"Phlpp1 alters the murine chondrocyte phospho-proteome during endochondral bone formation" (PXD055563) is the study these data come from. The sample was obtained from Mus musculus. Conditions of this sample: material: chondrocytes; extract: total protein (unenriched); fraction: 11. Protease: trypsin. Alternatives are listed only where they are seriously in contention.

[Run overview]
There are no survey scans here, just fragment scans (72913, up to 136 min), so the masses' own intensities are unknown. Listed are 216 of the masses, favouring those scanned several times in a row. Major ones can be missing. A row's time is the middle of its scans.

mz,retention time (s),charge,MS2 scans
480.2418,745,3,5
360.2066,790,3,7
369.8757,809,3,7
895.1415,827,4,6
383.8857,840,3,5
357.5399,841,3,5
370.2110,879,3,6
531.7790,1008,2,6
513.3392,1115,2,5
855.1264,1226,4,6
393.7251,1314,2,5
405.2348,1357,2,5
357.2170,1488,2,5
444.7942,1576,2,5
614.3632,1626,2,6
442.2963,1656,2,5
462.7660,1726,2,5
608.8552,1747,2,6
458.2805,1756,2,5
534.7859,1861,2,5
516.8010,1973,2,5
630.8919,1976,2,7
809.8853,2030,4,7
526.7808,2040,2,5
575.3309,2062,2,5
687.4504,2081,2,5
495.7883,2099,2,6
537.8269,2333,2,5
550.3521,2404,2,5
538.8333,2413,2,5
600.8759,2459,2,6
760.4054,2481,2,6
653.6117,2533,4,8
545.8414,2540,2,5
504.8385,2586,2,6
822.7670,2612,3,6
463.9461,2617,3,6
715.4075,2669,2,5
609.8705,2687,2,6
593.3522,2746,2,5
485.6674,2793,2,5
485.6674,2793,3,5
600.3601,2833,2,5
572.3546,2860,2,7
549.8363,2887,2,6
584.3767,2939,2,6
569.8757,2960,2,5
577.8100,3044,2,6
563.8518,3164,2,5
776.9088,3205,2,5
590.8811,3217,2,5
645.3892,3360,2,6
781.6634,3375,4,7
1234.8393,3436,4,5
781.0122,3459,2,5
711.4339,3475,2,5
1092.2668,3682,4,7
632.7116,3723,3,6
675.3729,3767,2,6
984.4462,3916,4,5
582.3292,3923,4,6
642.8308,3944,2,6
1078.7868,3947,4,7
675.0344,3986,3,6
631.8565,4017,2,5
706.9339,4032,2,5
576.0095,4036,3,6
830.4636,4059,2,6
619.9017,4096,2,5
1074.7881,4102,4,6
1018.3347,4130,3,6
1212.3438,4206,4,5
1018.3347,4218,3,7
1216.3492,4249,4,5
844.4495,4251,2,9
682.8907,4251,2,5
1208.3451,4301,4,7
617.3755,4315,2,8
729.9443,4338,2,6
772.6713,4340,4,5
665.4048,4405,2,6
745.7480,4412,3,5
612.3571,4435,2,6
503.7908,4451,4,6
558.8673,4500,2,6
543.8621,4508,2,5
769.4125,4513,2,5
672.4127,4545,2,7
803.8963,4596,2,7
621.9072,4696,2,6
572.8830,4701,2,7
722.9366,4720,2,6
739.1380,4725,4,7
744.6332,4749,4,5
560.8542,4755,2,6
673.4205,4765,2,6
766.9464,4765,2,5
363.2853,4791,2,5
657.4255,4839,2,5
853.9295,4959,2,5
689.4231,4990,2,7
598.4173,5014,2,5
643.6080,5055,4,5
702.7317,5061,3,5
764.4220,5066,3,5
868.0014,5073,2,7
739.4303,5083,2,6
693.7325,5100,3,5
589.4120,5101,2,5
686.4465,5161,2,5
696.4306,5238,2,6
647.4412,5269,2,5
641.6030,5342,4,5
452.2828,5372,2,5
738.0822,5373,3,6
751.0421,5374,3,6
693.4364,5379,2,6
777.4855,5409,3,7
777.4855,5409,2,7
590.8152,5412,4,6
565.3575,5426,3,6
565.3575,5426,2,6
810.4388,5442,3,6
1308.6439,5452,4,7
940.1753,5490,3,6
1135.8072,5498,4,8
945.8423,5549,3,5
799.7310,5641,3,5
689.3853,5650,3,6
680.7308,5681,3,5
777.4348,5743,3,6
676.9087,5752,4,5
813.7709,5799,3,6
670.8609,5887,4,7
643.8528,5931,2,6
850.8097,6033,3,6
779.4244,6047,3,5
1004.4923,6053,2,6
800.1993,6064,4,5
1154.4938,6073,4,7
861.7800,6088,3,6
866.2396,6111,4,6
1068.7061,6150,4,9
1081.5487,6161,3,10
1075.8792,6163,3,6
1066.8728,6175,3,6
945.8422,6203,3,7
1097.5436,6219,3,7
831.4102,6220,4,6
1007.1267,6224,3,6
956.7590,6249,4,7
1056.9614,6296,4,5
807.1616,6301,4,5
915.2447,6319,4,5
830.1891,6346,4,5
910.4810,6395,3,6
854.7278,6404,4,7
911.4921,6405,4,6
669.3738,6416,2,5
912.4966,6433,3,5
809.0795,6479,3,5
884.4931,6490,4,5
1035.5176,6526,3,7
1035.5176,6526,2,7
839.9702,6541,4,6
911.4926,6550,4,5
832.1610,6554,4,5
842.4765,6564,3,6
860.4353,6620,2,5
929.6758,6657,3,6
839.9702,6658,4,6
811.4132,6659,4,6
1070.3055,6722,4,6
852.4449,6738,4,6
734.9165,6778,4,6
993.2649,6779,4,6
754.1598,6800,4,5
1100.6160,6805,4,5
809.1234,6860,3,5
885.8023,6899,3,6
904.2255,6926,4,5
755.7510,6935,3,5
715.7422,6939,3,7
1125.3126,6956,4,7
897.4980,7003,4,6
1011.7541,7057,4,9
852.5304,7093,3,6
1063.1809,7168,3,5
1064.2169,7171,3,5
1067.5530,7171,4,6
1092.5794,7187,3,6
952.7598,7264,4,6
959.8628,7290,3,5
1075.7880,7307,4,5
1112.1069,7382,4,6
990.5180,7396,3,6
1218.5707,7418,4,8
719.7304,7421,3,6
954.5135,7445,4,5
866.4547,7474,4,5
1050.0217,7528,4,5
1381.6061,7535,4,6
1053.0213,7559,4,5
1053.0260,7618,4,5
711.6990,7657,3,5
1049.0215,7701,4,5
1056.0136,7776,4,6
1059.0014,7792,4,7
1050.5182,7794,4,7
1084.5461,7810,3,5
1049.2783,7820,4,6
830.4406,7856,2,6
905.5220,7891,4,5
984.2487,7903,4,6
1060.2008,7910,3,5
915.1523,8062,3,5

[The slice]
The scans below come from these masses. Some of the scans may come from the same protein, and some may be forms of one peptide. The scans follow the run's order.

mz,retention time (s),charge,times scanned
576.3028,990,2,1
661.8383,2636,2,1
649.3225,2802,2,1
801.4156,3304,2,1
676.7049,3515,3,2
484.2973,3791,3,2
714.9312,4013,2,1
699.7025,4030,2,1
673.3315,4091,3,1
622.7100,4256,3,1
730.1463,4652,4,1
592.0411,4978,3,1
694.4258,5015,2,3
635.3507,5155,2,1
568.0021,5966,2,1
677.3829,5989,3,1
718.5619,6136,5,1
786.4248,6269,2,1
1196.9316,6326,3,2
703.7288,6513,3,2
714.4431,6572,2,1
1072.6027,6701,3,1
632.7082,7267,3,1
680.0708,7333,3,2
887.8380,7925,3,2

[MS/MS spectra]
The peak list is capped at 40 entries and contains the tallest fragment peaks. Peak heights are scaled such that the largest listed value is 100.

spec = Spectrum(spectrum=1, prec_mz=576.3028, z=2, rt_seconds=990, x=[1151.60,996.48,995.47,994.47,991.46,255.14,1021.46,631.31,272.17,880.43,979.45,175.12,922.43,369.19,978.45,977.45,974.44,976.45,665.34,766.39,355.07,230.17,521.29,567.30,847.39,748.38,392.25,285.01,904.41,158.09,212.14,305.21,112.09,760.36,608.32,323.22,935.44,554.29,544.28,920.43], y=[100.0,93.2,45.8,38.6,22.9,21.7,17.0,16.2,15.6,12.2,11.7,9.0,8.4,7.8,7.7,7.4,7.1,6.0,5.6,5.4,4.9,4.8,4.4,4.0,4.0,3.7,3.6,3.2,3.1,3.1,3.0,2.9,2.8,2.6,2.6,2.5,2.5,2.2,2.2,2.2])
Top hit: [+304.2071]-SESGTNPR
Match probability: 0.99
Also possible: none close
Protein: Transcriptional repressor NF-X1 (Nfx1, B1AY10)
Explained peaks:
y1 175.12
y2 272.17
y5 544.28
y6 631.31
y7 760.36
b1 392.25
b2 521.29
b3 608.32
b4 665.34
b5 766.39
b6 880.43
y1-17 158.09
y2-17 255.14
y3-17 369.19
b5-18 748.38
prec-18^2+ 567.30
prec 1151.60
imm(R-17) 112.09
whole tag 305.21

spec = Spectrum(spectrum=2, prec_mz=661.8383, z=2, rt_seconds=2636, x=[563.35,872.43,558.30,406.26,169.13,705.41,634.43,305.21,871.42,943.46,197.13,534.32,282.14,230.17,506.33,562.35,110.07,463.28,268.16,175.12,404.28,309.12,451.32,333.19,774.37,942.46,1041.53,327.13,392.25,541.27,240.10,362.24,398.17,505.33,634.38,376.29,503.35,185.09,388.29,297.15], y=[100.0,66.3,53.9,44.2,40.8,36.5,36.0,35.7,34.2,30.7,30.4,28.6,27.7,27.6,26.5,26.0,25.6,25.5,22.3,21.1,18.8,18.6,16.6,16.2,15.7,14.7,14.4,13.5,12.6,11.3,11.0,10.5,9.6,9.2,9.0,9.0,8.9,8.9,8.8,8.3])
Top hit: [+42.0106]-AAPVAPSEPQASR
Match probability: 0.99
Also possible: none close
Protein: GPN-loop GTPase 1 (Gpn1, Q8VCE2)
Explained peaks:
y1 175.12
y3 333.19
y5 558.30
y7 774.37
y8 871.42
y9 942.46
y10 1041.53
b2 185.09
b3 282.14
y5-17 541.27
int APV 268.16
int PQA 297.15

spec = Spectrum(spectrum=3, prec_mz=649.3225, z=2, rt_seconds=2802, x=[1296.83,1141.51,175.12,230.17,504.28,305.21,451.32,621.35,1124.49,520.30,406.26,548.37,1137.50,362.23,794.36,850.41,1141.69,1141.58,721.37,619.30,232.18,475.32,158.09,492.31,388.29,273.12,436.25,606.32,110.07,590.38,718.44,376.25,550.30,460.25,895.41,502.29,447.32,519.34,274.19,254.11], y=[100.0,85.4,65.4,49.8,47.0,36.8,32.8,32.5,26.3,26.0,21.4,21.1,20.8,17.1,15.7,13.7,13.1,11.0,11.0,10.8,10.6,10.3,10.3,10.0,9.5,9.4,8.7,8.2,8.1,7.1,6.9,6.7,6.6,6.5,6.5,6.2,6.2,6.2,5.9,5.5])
Top hit: [+304.2071]-MNEDTLDR
Match probability: 0.99
Also possible: none close
Protein: Nucleolus and neural progenitor protein (Nepro, Q8R2U2)
Explained peaks:
y1 175.12
y4 504.28
y5 619.30
b1 436.25
b2 550.30
b4 794.36
b5 895.41
y1-17 158.09
y2-17 273.12
whole tag 305.21

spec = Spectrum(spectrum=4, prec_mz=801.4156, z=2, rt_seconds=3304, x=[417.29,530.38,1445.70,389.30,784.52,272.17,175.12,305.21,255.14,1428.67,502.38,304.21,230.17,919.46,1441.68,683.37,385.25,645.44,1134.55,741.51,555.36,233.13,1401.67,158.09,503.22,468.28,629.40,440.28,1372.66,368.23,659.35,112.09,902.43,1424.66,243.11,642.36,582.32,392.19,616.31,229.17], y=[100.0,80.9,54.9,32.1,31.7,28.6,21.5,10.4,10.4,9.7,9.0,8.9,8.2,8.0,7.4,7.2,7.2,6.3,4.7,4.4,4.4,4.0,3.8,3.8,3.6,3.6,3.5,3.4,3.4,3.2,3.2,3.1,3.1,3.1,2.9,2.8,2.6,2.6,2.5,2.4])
Top hit: [+304.2071]-YGGTPYGGQIER
Match probability: 0.85
Also possible: none close
Protein: Nucleolar RNA helicase 2 (Ddx21, Q9JIK5)
Explained peaks:
y1 175.12
y6 659.35
y8 919.46
y11 1134.55
b1 468.28
b3 582.32
b4 683.37
y1-17 158.09
y8-17 902.43
a1 440.28
imm(R-17) 112.09
whole tag 305.21

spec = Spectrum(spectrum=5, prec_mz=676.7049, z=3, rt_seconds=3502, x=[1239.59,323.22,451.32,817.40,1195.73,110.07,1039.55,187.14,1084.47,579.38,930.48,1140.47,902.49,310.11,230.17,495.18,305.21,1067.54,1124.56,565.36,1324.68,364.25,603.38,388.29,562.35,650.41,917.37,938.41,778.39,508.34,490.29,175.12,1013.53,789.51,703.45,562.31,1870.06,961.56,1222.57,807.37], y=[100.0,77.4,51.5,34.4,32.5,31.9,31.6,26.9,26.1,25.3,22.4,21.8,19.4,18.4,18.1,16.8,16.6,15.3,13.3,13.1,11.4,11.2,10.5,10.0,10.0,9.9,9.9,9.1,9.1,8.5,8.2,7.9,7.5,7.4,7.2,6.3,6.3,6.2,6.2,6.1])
Top hit: [+304.2071]-QDAQ[-17.0265]SLHGDIPQK[+304.2071]
Match probability: 0.35
Also possible: [+304.2071]-Q[-17.0265]DAQSLHGDIPQK[+304.2071], 0.35
Protein: Nucleolar RNA helicase 2 (Ddx21, Q9JIK5), if the peptide is right
Explained peaks under the best match:
y1 451.32
y2 579.38
y4 789.51
y6 961.56
b5 817.40
b6 930.48
b7 1067.54
b8 1124.56
b9 1239.59
y2-17 562.35
b9-17 1222.57
a6 902.49
a7 1039.55
int HGD 310.11
imm(H) 110.07
whole tag 305.21

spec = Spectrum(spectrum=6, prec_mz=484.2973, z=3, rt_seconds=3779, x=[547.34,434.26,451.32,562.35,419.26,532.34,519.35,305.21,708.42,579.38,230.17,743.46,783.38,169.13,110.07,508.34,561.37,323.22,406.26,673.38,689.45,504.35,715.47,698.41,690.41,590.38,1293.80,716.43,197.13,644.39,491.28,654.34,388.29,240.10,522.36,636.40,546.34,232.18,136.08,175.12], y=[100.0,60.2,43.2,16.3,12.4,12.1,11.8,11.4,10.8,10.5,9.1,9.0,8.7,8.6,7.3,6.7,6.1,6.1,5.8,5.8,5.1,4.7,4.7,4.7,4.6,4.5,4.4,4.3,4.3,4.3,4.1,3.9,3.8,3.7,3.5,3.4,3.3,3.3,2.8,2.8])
Top hit: [+304.2071]-EIPVEQK[+304.2071]
Match probability: 0.99
Also possible: none close
Protein: Nucleolar RNA helicase 2 (Ddx21, Q9JIK5)
Explained peaks:
y1 451.32
y2 579.38
y3 708.42
b1 434.26
b2 547.34
b3 644.39
b4 743.46
y2-18 561.37
y2-17 562.35
y3-18 690.41
a1 406.26
a2 519.35
a4 715.47
int PV-28 169.13
int PV 197.13
whole tag 305.21

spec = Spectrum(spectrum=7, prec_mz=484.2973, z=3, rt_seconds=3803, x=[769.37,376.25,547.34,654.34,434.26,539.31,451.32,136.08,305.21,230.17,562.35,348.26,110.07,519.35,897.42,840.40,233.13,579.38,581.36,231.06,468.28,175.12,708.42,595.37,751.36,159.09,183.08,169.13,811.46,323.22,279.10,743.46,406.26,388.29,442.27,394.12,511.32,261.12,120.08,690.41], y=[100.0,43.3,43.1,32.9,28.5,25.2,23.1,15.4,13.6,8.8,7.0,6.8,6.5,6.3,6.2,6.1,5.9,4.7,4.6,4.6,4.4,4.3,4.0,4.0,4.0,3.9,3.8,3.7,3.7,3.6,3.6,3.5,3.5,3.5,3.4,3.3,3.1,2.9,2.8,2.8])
The same precursor as scan 6 and at about the same time. The peaks in common include that scan's b1, b2, b4, y1, y2 and y3.
Top hit: [+304.2071]-EIPVEQK[+304.2071]
Match probability: 0.99
Also possible: none close
Protein: Nucleolar RNA helicase 2 (Ddx21, Q9JIK5)
Explained peaks:
y1 451.32
y2 579.38
y3 708.42
b1 434.26
b2 547.34
b4 743.46
y2-17 562.35
y3-18 690.41
a1 406.26
a2 519.35
whole tag 305.21

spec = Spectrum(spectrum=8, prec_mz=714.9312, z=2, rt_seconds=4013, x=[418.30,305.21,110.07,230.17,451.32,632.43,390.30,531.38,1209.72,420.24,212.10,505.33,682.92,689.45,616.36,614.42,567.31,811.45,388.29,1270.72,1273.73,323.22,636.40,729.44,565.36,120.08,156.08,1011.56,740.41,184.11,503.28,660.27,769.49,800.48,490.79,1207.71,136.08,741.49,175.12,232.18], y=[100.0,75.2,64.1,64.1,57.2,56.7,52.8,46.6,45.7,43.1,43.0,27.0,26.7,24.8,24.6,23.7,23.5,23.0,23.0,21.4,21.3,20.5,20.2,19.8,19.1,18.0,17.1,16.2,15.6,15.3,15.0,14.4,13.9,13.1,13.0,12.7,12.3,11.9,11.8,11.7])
Top hit: [+304.2071]-LLTGSSDK[+304.2071]
Match probability: 0.98
Also possible: none close
Protein: Dynein assembly factor with WD repeat domains 1 (Daw1, D3Z7A5)
Explained peaks:
y1 451.32
y4 740.41
y7 1011.56
b1 418.30
b2 531.38
b3 632.43
b4 689.45
b3-18 614.42
a1 390.30
whole tag 305.21

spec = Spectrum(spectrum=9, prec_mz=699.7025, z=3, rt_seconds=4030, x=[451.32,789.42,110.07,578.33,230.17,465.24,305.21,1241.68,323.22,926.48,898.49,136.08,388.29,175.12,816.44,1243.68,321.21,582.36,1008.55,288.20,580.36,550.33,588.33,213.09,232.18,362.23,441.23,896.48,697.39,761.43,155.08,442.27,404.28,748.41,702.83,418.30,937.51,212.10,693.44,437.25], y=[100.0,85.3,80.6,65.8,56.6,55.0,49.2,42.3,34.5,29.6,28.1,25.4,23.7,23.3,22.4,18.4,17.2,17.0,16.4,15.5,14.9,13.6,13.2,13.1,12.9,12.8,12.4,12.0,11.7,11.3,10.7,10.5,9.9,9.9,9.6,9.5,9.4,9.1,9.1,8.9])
Top hit: [+304.2071]-C[+57.0215]IPNHYAEDLEK[+304.2071]
Match probability: 0.99
Also possible: none close
Protein: Hypoxanthine-guanine phosphoribosyltransferase (Hprt1, P00493)
Explained peaks:
y1 451.32
y2 580.36
y3 693.44
y5 937.51
y6 1008.55
b1 465.24
b2 578.33
b4 789.42
b5 926.48
b9^2+ 702.83
a1 437.25
a2 550.33
a4 761.43
a5 898.49
int PN 212.10
imm(H) 110.07
imm(Y) 136.08
whole tag 305.21

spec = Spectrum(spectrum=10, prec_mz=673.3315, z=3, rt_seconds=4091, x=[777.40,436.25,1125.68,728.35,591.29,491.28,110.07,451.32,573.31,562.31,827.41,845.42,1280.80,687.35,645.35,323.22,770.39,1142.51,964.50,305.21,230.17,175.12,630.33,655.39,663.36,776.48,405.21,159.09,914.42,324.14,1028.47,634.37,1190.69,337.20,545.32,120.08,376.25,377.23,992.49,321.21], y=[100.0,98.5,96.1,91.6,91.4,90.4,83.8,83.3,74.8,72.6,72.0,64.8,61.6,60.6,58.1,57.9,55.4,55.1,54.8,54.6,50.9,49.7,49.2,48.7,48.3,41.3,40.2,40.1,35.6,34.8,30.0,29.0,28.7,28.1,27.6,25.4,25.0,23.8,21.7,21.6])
Top hit: [+304.2071]-ADATNVNNWHWTER
Match probability: 0.99
Also possible: none close
Protein: Activator of 90 kDa heat shock protein ATPase homolog 1 (Ahsa1, Q8BK64)
Explained peaks:
y1 175.12
y3 405.21
y4 591.29
y5 728.35
y6 914.42
y7 1028.47
y8 1142.51
b1 376.25
b2 491.28
b3 562.31
b4 663.36
b5 777.40
b4-18 645.35
int WH 324.14
imm(H) 110.07
imm(W) 159.09
whole tag 305.21

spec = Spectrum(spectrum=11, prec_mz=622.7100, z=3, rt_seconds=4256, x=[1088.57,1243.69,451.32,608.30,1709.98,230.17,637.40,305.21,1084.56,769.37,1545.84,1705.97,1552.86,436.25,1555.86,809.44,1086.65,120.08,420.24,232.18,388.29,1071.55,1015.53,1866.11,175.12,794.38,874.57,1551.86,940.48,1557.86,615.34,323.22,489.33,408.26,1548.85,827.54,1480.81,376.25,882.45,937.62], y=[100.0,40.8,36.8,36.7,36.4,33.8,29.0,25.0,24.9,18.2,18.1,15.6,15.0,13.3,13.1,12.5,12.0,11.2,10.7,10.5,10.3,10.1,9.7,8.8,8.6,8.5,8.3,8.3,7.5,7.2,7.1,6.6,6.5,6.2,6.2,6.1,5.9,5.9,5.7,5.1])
Top hit: [+304.2071]-DFSDITK[+304.2071]K[+304.2071]
Match probability: 0.90
Also possible: none close
Protein: Nucleolar RNA helicase 2 (Ddx21, Q9JIK5)
Explained peaks:
y1 451.32
b1 420.24
b4 769.37
b5 882.45
prec 1866.11
imm(F) 120.08
whole tag 305.21

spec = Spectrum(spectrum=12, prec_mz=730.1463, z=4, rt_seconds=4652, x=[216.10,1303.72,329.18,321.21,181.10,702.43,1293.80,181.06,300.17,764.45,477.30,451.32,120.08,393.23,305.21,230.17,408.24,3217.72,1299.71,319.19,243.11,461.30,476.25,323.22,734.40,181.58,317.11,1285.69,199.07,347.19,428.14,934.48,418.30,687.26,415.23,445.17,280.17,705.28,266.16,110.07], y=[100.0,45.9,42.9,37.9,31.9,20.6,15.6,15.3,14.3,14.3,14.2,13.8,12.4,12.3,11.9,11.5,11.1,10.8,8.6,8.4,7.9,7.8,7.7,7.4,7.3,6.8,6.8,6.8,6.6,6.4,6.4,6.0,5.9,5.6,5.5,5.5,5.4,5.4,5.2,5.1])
Top hit: [+304.2071]-LGSDGAEESMETLPK[+304.2071]PSEK[+304.2071]
Match probability: 0.90
Also possible: none close
Protein: Nucleolar RNA helicase 2 (Ddx21, Q9JIK5)
Explained peaks:
y1 451.32
y4 764.45
y6 1293.80
b1 418.30
b5 734.40
b7 934.48
whole tag 305.21

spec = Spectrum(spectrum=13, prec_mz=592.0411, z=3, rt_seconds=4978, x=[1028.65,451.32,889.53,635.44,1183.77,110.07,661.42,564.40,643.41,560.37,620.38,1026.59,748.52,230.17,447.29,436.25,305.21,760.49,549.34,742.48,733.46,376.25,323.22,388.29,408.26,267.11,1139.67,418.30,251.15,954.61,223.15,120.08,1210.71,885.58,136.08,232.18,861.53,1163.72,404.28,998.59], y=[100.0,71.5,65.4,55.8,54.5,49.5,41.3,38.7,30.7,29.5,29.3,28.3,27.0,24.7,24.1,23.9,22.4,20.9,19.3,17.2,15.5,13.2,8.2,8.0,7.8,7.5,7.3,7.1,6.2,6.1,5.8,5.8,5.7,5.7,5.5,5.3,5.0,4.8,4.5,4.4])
Top hit: [+304.2071]-AAITVEHLAIK[+304.2071]
Match probability: 0.99
Also possible: none close
Protein: Nucleolar RNA helicase 2 (Ddx21, Q9JIK5)
Explained peaks:
y1 451.32
y2 564.40
y3 635.44
y4 748.52
y5 885.58
b1 376.25
b2 447.29
b3 560.37
b4 661.42
b5 760.49
b6 889.53
b7 1026.59
b8 1139.67
b9 1210.71
b4-18 643.41
b5-18 742.48
a6 861.53
a7 998.59
int HL-28 223.15
int HL 251.15
int EH 267.11
imm(H) 110.07
whole tag 305.21

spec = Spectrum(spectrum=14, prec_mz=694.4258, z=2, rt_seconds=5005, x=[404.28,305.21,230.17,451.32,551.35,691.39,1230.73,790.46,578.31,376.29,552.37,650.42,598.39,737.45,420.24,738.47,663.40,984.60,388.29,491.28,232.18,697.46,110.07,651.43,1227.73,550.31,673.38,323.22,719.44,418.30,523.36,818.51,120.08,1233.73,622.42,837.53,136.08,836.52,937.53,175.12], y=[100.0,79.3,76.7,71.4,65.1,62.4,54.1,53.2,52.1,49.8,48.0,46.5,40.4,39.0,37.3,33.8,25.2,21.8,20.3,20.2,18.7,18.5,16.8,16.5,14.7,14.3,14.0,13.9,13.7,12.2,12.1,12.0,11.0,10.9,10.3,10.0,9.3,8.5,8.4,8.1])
Top hit: [+304.2071]-DASLVFK[+304.2071]
Match probability: 0.99
Also possible: none close
Protein: ATP-binding cassette sub-family E member 1 (Abce1, P61222)
Explained peaks:
y1 451.32
y2 598.39
y3 697.46
b1 420.24
b2 491.28
b3 578.31
b4 691.39
b5 790.46
b6 937.53
b4-18 673.38
a3 550.31
a4 663.40
imm(F) 120.08
whole tag 305.21

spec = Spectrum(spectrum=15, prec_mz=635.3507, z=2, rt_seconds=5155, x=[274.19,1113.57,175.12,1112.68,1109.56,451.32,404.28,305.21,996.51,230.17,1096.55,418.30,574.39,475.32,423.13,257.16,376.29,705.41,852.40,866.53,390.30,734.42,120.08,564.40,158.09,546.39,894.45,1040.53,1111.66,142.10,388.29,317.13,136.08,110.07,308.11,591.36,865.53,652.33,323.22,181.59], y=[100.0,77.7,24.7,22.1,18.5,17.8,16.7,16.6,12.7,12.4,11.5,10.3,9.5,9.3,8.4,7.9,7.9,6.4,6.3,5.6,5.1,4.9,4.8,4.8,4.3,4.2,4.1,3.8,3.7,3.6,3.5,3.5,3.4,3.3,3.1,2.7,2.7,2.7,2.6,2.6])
Top hit: [+304.2071]-LGVC[+57.0215]FDVR
Match probability: 0.99
Also possible: none close
Protein: Nucleolar RNA helicase 2 (Ddx21, Q9JIK5)
Explained peaks:
y1 175.12
y2 274.19
y7 852.40
b1 418.30
b2 475.32
b3 574.39
b4 734.42
b6 996.51
y1-17 158.09
y2-17 257.16
a1 390.30
a3 546.39
int C[+57.0215]F 308.11
int GVC[+57.0215] 317.13
int C[+57.0215]FD 423.13
imm(F) 120.08
whole tag 305.21

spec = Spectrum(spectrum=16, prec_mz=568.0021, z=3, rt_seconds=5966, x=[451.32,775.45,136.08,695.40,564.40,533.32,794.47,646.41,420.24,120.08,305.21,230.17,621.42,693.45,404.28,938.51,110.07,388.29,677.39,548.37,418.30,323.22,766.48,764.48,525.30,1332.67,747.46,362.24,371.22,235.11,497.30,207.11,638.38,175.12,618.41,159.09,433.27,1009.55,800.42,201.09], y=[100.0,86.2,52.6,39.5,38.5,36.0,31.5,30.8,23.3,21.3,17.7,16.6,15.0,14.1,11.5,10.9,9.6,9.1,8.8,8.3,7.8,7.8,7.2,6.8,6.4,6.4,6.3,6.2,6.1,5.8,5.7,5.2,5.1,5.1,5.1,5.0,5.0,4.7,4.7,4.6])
Top hit: [+304.2071]-DIIEYAELK[+304.2071]
Match probability: 0.99
Also possible: none close
Protein: Cytoplasmic FMR1-interacting protein 2 (Cyfip2, Q5SQX6)
Explained peaks:
y1 451.32
y2 564.40
y3 693.45
y4 764.48
b1 420.24
b2 533.32
b3 646.41
b4 775.45
b5 938.51
b6 1009.55
y4-17 747.46
a3 618.41
int AE 201.09
int YA-28 207.11
int YA 235.11
imm(Y) 136.08
whole tag 305.21

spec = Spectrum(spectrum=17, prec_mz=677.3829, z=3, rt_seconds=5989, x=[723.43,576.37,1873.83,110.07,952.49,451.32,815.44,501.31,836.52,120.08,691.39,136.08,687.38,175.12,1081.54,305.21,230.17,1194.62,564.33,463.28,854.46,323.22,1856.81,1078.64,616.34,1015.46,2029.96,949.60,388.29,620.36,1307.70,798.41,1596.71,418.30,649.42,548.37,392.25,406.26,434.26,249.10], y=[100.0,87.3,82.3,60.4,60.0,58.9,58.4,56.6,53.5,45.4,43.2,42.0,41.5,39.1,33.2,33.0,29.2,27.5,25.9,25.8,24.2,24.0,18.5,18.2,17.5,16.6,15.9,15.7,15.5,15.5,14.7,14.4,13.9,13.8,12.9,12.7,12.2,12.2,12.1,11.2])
Top hit: [+304.2071]-SALFLLEHQADINVR
Match probability: 0.99
Also possible: none close
Protein: Rabankyrin-5 (Ankfy1, Q810B6)
Explained peaks:
y1 175.12
y4 501.31
y5 616.34
y6 687.38
y7 815.44
y8 952.49
y9 1081.54
y10 1194.62
y11 1307.70
b1 392.25
b2 463.28
b3 576.37
b4 723.43
b5 836.52
b6 949.60
b7 1078.64
y7-17 798.41
a3 548.37
imm(H) 110.07
imm(F) 120.08
whole tag 305.21

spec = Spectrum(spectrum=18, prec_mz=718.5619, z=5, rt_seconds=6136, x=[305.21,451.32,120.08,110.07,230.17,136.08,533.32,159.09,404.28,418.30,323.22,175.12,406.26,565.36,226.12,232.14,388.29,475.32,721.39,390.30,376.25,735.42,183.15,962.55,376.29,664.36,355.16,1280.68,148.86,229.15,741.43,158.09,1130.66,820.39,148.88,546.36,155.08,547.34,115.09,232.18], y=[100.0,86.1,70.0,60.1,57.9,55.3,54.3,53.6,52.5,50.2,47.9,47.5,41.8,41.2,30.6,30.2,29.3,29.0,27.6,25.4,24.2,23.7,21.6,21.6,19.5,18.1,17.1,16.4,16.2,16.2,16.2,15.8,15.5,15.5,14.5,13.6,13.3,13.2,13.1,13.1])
Top hit: [+304.2071]-VEMGTSSQNDVDM[+15.9949]SWIPQETLNQINK[+304.2071]
Match probability: 0.60
Also possible: none close
Protein: Translocon-associated protein subunit alpha (Ssr1, Q9CY50), if the peptide is right
Explained peaks:
y1 451.32
y2 565.36
b1 404.28
b2 533.32
b3 664.36
b4 721.39
a1 376.29
int PQE 355.16
imm(W) 159.09
whole tag 305.21

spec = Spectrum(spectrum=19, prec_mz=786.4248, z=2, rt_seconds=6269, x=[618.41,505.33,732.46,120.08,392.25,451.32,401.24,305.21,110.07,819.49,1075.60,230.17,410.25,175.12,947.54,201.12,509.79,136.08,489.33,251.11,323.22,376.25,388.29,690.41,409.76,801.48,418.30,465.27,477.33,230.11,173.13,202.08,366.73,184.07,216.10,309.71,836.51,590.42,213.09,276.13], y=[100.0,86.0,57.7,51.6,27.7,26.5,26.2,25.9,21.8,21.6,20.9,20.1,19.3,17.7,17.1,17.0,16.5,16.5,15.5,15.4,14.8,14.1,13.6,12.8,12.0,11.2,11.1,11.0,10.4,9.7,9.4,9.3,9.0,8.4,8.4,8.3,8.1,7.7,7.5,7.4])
Top hit: [+304.2071]-SLINSQAGFVTM
Match probability: 0.99
Also possible: none close
Protein: Nucleolar RNA helicase 2 (Ddx21, Q9JIK5)
Explained peaks:
y2 251.11
b1 392.25
b2 505.33
b3 618.41
b4 732.46
b5 819.49
b6 947.54
b8 1075.60
b5-18 801.48
a2 477.33
a3 590.42
int VT-28 173.13
int NS-18 184.07
int VT 201.12
int NS 202.08
int SQ 216.10
int AGF 276.13
imm(F) 120.08
whole tag 305.21

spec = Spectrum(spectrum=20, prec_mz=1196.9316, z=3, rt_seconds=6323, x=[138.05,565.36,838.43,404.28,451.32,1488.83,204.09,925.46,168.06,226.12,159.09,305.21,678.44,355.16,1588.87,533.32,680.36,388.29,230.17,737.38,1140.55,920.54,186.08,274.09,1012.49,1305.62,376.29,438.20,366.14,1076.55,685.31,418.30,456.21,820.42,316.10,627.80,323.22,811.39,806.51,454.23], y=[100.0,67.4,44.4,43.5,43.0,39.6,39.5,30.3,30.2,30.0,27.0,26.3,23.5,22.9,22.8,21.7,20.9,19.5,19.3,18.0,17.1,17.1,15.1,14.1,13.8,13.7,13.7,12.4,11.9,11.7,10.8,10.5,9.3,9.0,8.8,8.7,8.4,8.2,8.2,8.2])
Top hit: [+304.2071]-VEM[+15.9949]GTSSQNDVDMSWIPQETLNQINK[+304.2071]
Match probability: 0.99
Also possible: none close
Protein: Translocon-associated protein subunit alpha (Ssr1, Q9CY50)
Explained peaks:
y1 451.32
y2 565.36
y3 678.44
y4 806.51
y5 920.54
y10 1488.83
b1 404.28
b2 533.32
b3 680.36
b4 737.38
b5 838.43
b6 925.46
b7 1012.49
b8 1140.55
b5-18 820.42
b8-64 1076.55
b10-64 1305.62
a1 376.29
int PQ 226.12
int PQE 355.16
int PQET 456.21
imm(W) 159.09
whole tag 305.21

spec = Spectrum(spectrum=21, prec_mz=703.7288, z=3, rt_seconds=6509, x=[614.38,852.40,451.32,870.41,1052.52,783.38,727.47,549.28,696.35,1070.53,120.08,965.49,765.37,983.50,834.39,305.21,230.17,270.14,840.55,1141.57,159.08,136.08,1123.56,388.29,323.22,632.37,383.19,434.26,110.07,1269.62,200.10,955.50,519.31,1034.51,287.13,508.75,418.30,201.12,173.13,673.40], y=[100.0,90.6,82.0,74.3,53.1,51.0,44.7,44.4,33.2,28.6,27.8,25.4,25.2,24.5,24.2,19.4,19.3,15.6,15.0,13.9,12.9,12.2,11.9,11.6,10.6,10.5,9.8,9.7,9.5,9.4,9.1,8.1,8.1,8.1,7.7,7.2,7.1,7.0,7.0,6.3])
Top hit: [+304.2071]-EDFSSLSAQLLYK[+304.2071]
Match probability: 0.99
Also possible: none close
Protein: Rabankyrin-5 (Ankfy1, Q810B6)
Explained peaks:
y1 451.32
y2 614.38
y3 727.47
y4 840.55
b1 434.26
b2 549.28
b3 696.35
b4 783.38
b5 870.41
b6 983.50
b7 1070.53
b8 1141.57
b9 1269.62
b4-18 765.37
b5-18 852.40
b6-18 965.49
b7-18 1052.52
b8-18 1123.56
a6 955.50
int SA 159.08
int SL-28 173.13
int AQ 200.10
int SL 201.12
int SAQ 287.13
imm(F) 120.08
imm(Y) 136.08
whole tag 305.21

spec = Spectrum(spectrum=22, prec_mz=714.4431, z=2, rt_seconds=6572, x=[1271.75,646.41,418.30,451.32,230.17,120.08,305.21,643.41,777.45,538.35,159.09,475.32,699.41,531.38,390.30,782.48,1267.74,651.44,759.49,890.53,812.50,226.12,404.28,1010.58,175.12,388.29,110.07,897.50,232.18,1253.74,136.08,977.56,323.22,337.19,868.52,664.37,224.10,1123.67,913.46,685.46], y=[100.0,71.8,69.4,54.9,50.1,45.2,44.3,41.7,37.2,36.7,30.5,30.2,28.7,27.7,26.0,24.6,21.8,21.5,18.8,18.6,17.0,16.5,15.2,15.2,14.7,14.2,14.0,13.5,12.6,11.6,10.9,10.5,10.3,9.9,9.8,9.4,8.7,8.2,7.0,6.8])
Top hit: [+304.2071]-LLDMLSK[+304.2071]
Match probability: 0.99
Also possible: none close
Protein: Rabankyrin-5 (Ankfy1, Q810B6)
Explained peaks:
y1 451.32
y2 538.35
y3 651.44
y4 782.48
y5 897.50
y6 1010.58
b1 418.30
b2 531.38
b3 646.41
b4 777.45
b5 890.53
b6 977.56
a1 390.30
whole tag 305.21
Another precursor seems to contribute: [+304.2071]-VAPAPAGVFTDIPISNIR (3+), giving y1 175.12, b2 475.32, b4 643.41, y6 699.41, y7 812.50, b7 868.52

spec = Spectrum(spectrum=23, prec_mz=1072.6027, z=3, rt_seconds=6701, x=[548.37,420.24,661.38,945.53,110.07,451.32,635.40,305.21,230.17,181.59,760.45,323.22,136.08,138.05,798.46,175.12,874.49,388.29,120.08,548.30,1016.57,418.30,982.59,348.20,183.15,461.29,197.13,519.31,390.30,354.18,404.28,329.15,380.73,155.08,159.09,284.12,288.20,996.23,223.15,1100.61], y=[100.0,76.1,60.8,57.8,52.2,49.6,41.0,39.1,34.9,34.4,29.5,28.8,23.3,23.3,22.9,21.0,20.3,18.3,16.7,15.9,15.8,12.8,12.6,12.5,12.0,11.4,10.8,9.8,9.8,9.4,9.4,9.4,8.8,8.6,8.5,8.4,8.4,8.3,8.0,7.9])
Top hit: [+304.2071]-N[+0.9840]GALVNAATAGAQETPLHLVALYSPK[+304.2071]
Match probability: 0.90
Also possible: none close
Protein: Rabankyrin-5 (Ankfy1, Q810B6)
Explained peaks:
y1 451.32
y2 548.37
y3 635.40
y4 798.46
y6 982.59
y18^2+ 1100.61
b1 420.24
b3 548.30
b4 661.38
b5 760.45
b6 874.49
b7 945.53
b8 1016.57
int AQE 329.15
int PLH 348.20
int PLHL 461.29
imm(H) 110.07
imm(Y) 136.08
whole tag 305.21

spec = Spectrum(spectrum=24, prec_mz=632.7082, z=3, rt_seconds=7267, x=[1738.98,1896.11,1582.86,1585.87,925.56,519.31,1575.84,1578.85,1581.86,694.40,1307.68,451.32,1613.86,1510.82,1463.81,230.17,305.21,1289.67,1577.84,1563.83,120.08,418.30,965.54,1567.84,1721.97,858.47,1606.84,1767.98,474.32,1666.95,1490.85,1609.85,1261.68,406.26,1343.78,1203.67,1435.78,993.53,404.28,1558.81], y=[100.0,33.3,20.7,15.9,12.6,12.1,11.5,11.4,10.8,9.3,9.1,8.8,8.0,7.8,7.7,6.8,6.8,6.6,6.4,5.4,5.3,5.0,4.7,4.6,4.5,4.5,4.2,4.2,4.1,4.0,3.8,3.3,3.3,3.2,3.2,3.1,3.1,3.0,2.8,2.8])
Top hit: [+304.2071]-TFSFAIPLIEK[+304.2071] + a sodium ion in place of a proton (+21.982 Da) (site open)
Match probability: 0.40
Also possible: none close
Protein: Nucleolar RNA helicase 2 (Ddx21, Q9JIK5), if the peptide is right
Explained peaks:
y1 451.32
y5 925.56
y9 1343.78
y10 1490.85
b1 406.26
b5 858.47
prec 1896.11
imm(F) 120.08
whole tag 305.21

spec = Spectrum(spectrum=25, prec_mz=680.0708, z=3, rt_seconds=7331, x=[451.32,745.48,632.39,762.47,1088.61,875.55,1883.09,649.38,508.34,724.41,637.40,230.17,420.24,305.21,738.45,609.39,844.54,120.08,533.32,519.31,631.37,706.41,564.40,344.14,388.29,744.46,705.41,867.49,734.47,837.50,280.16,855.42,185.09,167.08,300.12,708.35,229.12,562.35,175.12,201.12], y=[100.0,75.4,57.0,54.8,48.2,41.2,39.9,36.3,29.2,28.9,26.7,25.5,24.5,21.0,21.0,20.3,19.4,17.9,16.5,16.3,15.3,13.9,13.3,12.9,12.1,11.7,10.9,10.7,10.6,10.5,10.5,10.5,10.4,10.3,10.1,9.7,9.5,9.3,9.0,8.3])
Top hit: [+304.2071]-N[+0.9840]VLIVEDIIDTGK[+304.2071]
Match probability: 0.99
Also possible: none close
Protein: Hypoxanthine-guanine phosphoribosyltransferase (Hprt1, P00493)
Explained peaks:
y1 451.32
y2 508.34
y3 609.39
y4 724.41
y5 837.50
b1 420.24
b2 519.31
b3 632.39
b4 745.48
b5 844.54
b7 1088.61
y4-18 706.41
int VE-28 201.12
int VE 229.12
int VED 344.14
whole tag 305.21

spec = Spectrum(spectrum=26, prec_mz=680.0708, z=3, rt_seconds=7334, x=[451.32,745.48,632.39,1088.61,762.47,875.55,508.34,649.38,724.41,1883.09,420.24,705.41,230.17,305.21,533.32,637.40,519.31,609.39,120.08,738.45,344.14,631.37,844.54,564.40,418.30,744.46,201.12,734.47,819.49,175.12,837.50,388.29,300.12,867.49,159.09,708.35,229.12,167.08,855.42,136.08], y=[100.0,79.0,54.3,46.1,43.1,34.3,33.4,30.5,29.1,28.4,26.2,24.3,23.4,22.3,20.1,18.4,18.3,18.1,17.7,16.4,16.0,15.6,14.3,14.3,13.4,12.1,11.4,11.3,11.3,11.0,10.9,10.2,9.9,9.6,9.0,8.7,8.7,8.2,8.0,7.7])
Same precursor as scan 25 and at about the same time. The peaks in common include that scan's b4, b5, b7, y1, y2, y3, y4 and y5.
Top hit: [+304.2071]-N[+0.9840]VLIVEDIIDTGK[+304.2071]
Match probability: 0.99
Also possible: none close
Protein: Hypoxanthine-guanine phosphoribosyltransferase (Hprt1, P00493)
Explained peaks:
y1 451.32
y2 508.34
y3 609.39
y4 724.41
y5 837.50
b1 420.24
b2 519.31
b3 632.39
b4 745.48
b5 844.54
b7 1088.61
y5-18 819.49
int VE-28 201.12
int VE 229.12
int VED 344.14
whole tag 305.21

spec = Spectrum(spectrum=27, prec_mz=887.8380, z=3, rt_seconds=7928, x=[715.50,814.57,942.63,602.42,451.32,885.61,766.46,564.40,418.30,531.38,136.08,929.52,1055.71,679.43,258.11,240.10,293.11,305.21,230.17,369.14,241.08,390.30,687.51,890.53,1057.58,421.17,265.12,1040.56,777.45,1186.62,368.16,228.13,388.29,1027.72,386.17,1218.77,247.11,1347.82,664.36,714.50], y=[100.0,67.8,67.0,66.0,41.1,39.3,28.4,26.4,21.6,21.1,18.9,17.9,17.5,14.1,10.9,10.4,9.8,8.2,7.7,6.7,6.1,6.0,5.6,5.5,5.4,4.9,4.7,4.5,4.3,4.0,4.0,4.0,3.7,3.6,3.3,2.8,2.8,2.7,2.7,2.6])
Top hit: [+304.2071]-LLAIVAGLYEQEQYSDLK[+304.2071]
Match probability: 0.99
Also possible: none close
Protein: Rabankyrin-5 (Ankfy1, Q810B6)
Explained peaks:
y1 451.32
y2 564.40
y3 679.43
y4 766.46
y5 929.52
y6 1057.58
y7 1186.62
b1 418.30
b2 531.38
b3 602.42
b4 715.50
b5 814.57
b6 885.61
b7 942.63
b8 1055.71
b9 1218.77
b10 1347.82
y6-17 1040.56
a1 390.30
a4 687.51
a8 1027.72
int VAG 228.13
int EQ-18 240.10
int EQ 258.11
int YE-28 265.12
int YE 293.11
int QEQ-18 368.16
int QEQ 386.17
int YEQ 421.17
imm(Y) 136.08
whole tag 305.21

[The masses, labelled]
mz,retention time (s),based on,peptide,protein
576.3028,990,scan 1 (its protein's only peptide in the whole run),[+304.2071]-SESGTNPR,Nfx1 (rests on one peptide)
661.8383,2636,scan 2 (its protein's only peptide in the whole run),[+42.0106]-AAPVAPSEPQASR,Gpn1 (rests on one peptide)
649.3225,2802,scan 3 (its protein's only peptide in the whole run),[+304.2071]-MNEDTLDR,Nepro (rests on one peptide)
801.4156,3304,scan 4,[+304.2071]-YGGTPYGGQIER,Ddx21
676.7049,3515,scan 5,[+304.2071]-QDAQ[-17.0265]SLHGDIPQK[+304.2071] (only a guess),"Ddx21, if the peptide is right"
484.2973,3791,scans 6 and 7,[+304.2071]-EIPVEQK[+304.2071],Ddx21
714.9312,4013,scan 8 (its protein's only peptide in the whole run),[+304.2071]-LLTGSSDK[+304.2071],Daw1 (rests on one peptide)
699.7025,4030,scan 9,[+304.2071]-C[+57.0215]IPNHYAEDLEK[+304.2071],Hprt1
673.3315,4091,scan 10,[+304.2071]-ADATNVNNWHWTER,Ahsa1
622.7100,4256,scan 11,[+304.2071]-DFSDITK[+304.2071]K[+304.2071],Ddx21
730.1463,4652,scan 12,[+304.2071]-LGSDGAEESMETLPK[+304.2071]PSEK[+304.2071],Ddx21
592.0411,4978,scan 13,[+304.2071]-AAITVEHLAIK[+304.2071],Ddx21
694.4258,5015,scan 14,[+304.2071]-DASLVFK[+304.2071],Abce1
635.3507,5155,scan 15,[+304.2071]-LGVC[+57.0215]FDVR,Ddx21
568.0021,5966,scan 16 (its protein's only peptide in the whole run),[+304.2071]-DIIEYAELK[+304.2071],Cyfip2 (rests on one peptide)
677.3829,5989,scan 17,[+304.2071]-SALFLLEHQADINVR,Ankfy1
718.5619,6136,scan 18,[+304.2071]-VEMGTSSQNDVDM[+15.9949]SWIPQETLNQINK[+304.2071] (uncertain),"Ssr1, if the peptide is right"
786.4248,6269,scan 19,[+304.2071]-SLINSQAGFVTM,Ddx21
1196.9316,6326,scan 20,[+304.2071]-VEM[+15.9949]GTSSQNDVDMSWIPQETLNQINK[+304.2071],Ssr1
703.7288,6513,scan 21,[+304.2071]-EDFSSLSAQLLYK[+304.2071],Ankfy1
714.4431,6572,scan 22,[+304.2071]-LLDMLSK[+304.2071],Ankfy1
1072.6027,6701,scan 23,[+304.2071]-N[+0.9840]GALVNAATAGAQETPLHLVALYSPK[+304.2071],Ankfy1
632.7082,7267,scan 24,[+304.2071]-TFSFAIPLIEK[+304.2071] with a sodium ion in place of a proton (+21.982 Da); the site is not settled (only a guess),"Ddx21, if the peptide is right"
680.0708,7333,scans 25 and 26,[+304.2071]-N[+0.9840]VLIVEDIIDTGK[+304.2071],Hprt1
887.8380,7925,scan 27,[+304.2071]-LLAIVAGLYEQEQYSDLK[+304.2071],Ankfy1

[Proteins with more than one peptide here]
- Scans 4, 6, 7, 11, 12, 13, 15 and 19: 7 peptides of Nucleolar RNA helicase 2 (Ddx21, Q9JIK5). These scans cover residues 11-29, 250-256, 351-358, 365-376, 479-489, 700-711 and 751-758 of its 851 residues. Scans 5 and 24 may belong here too.
- Scans 9, 25 and 26: 2 peptides of Hypoxanthine-guanine phosphoribosyltransferase (Hprt1, P00493). These scans cover residues 23-34 and 129-141 of its 218 residues.
- Scans 17, 21, 22, 23 and 27: 5 peptides of Rabankyrin-5 (Ankfy1, Q810B6). These scans cover residues 54-71, 200-212, 311-336, 637-651 and 1094-1100 of its 1169 residues.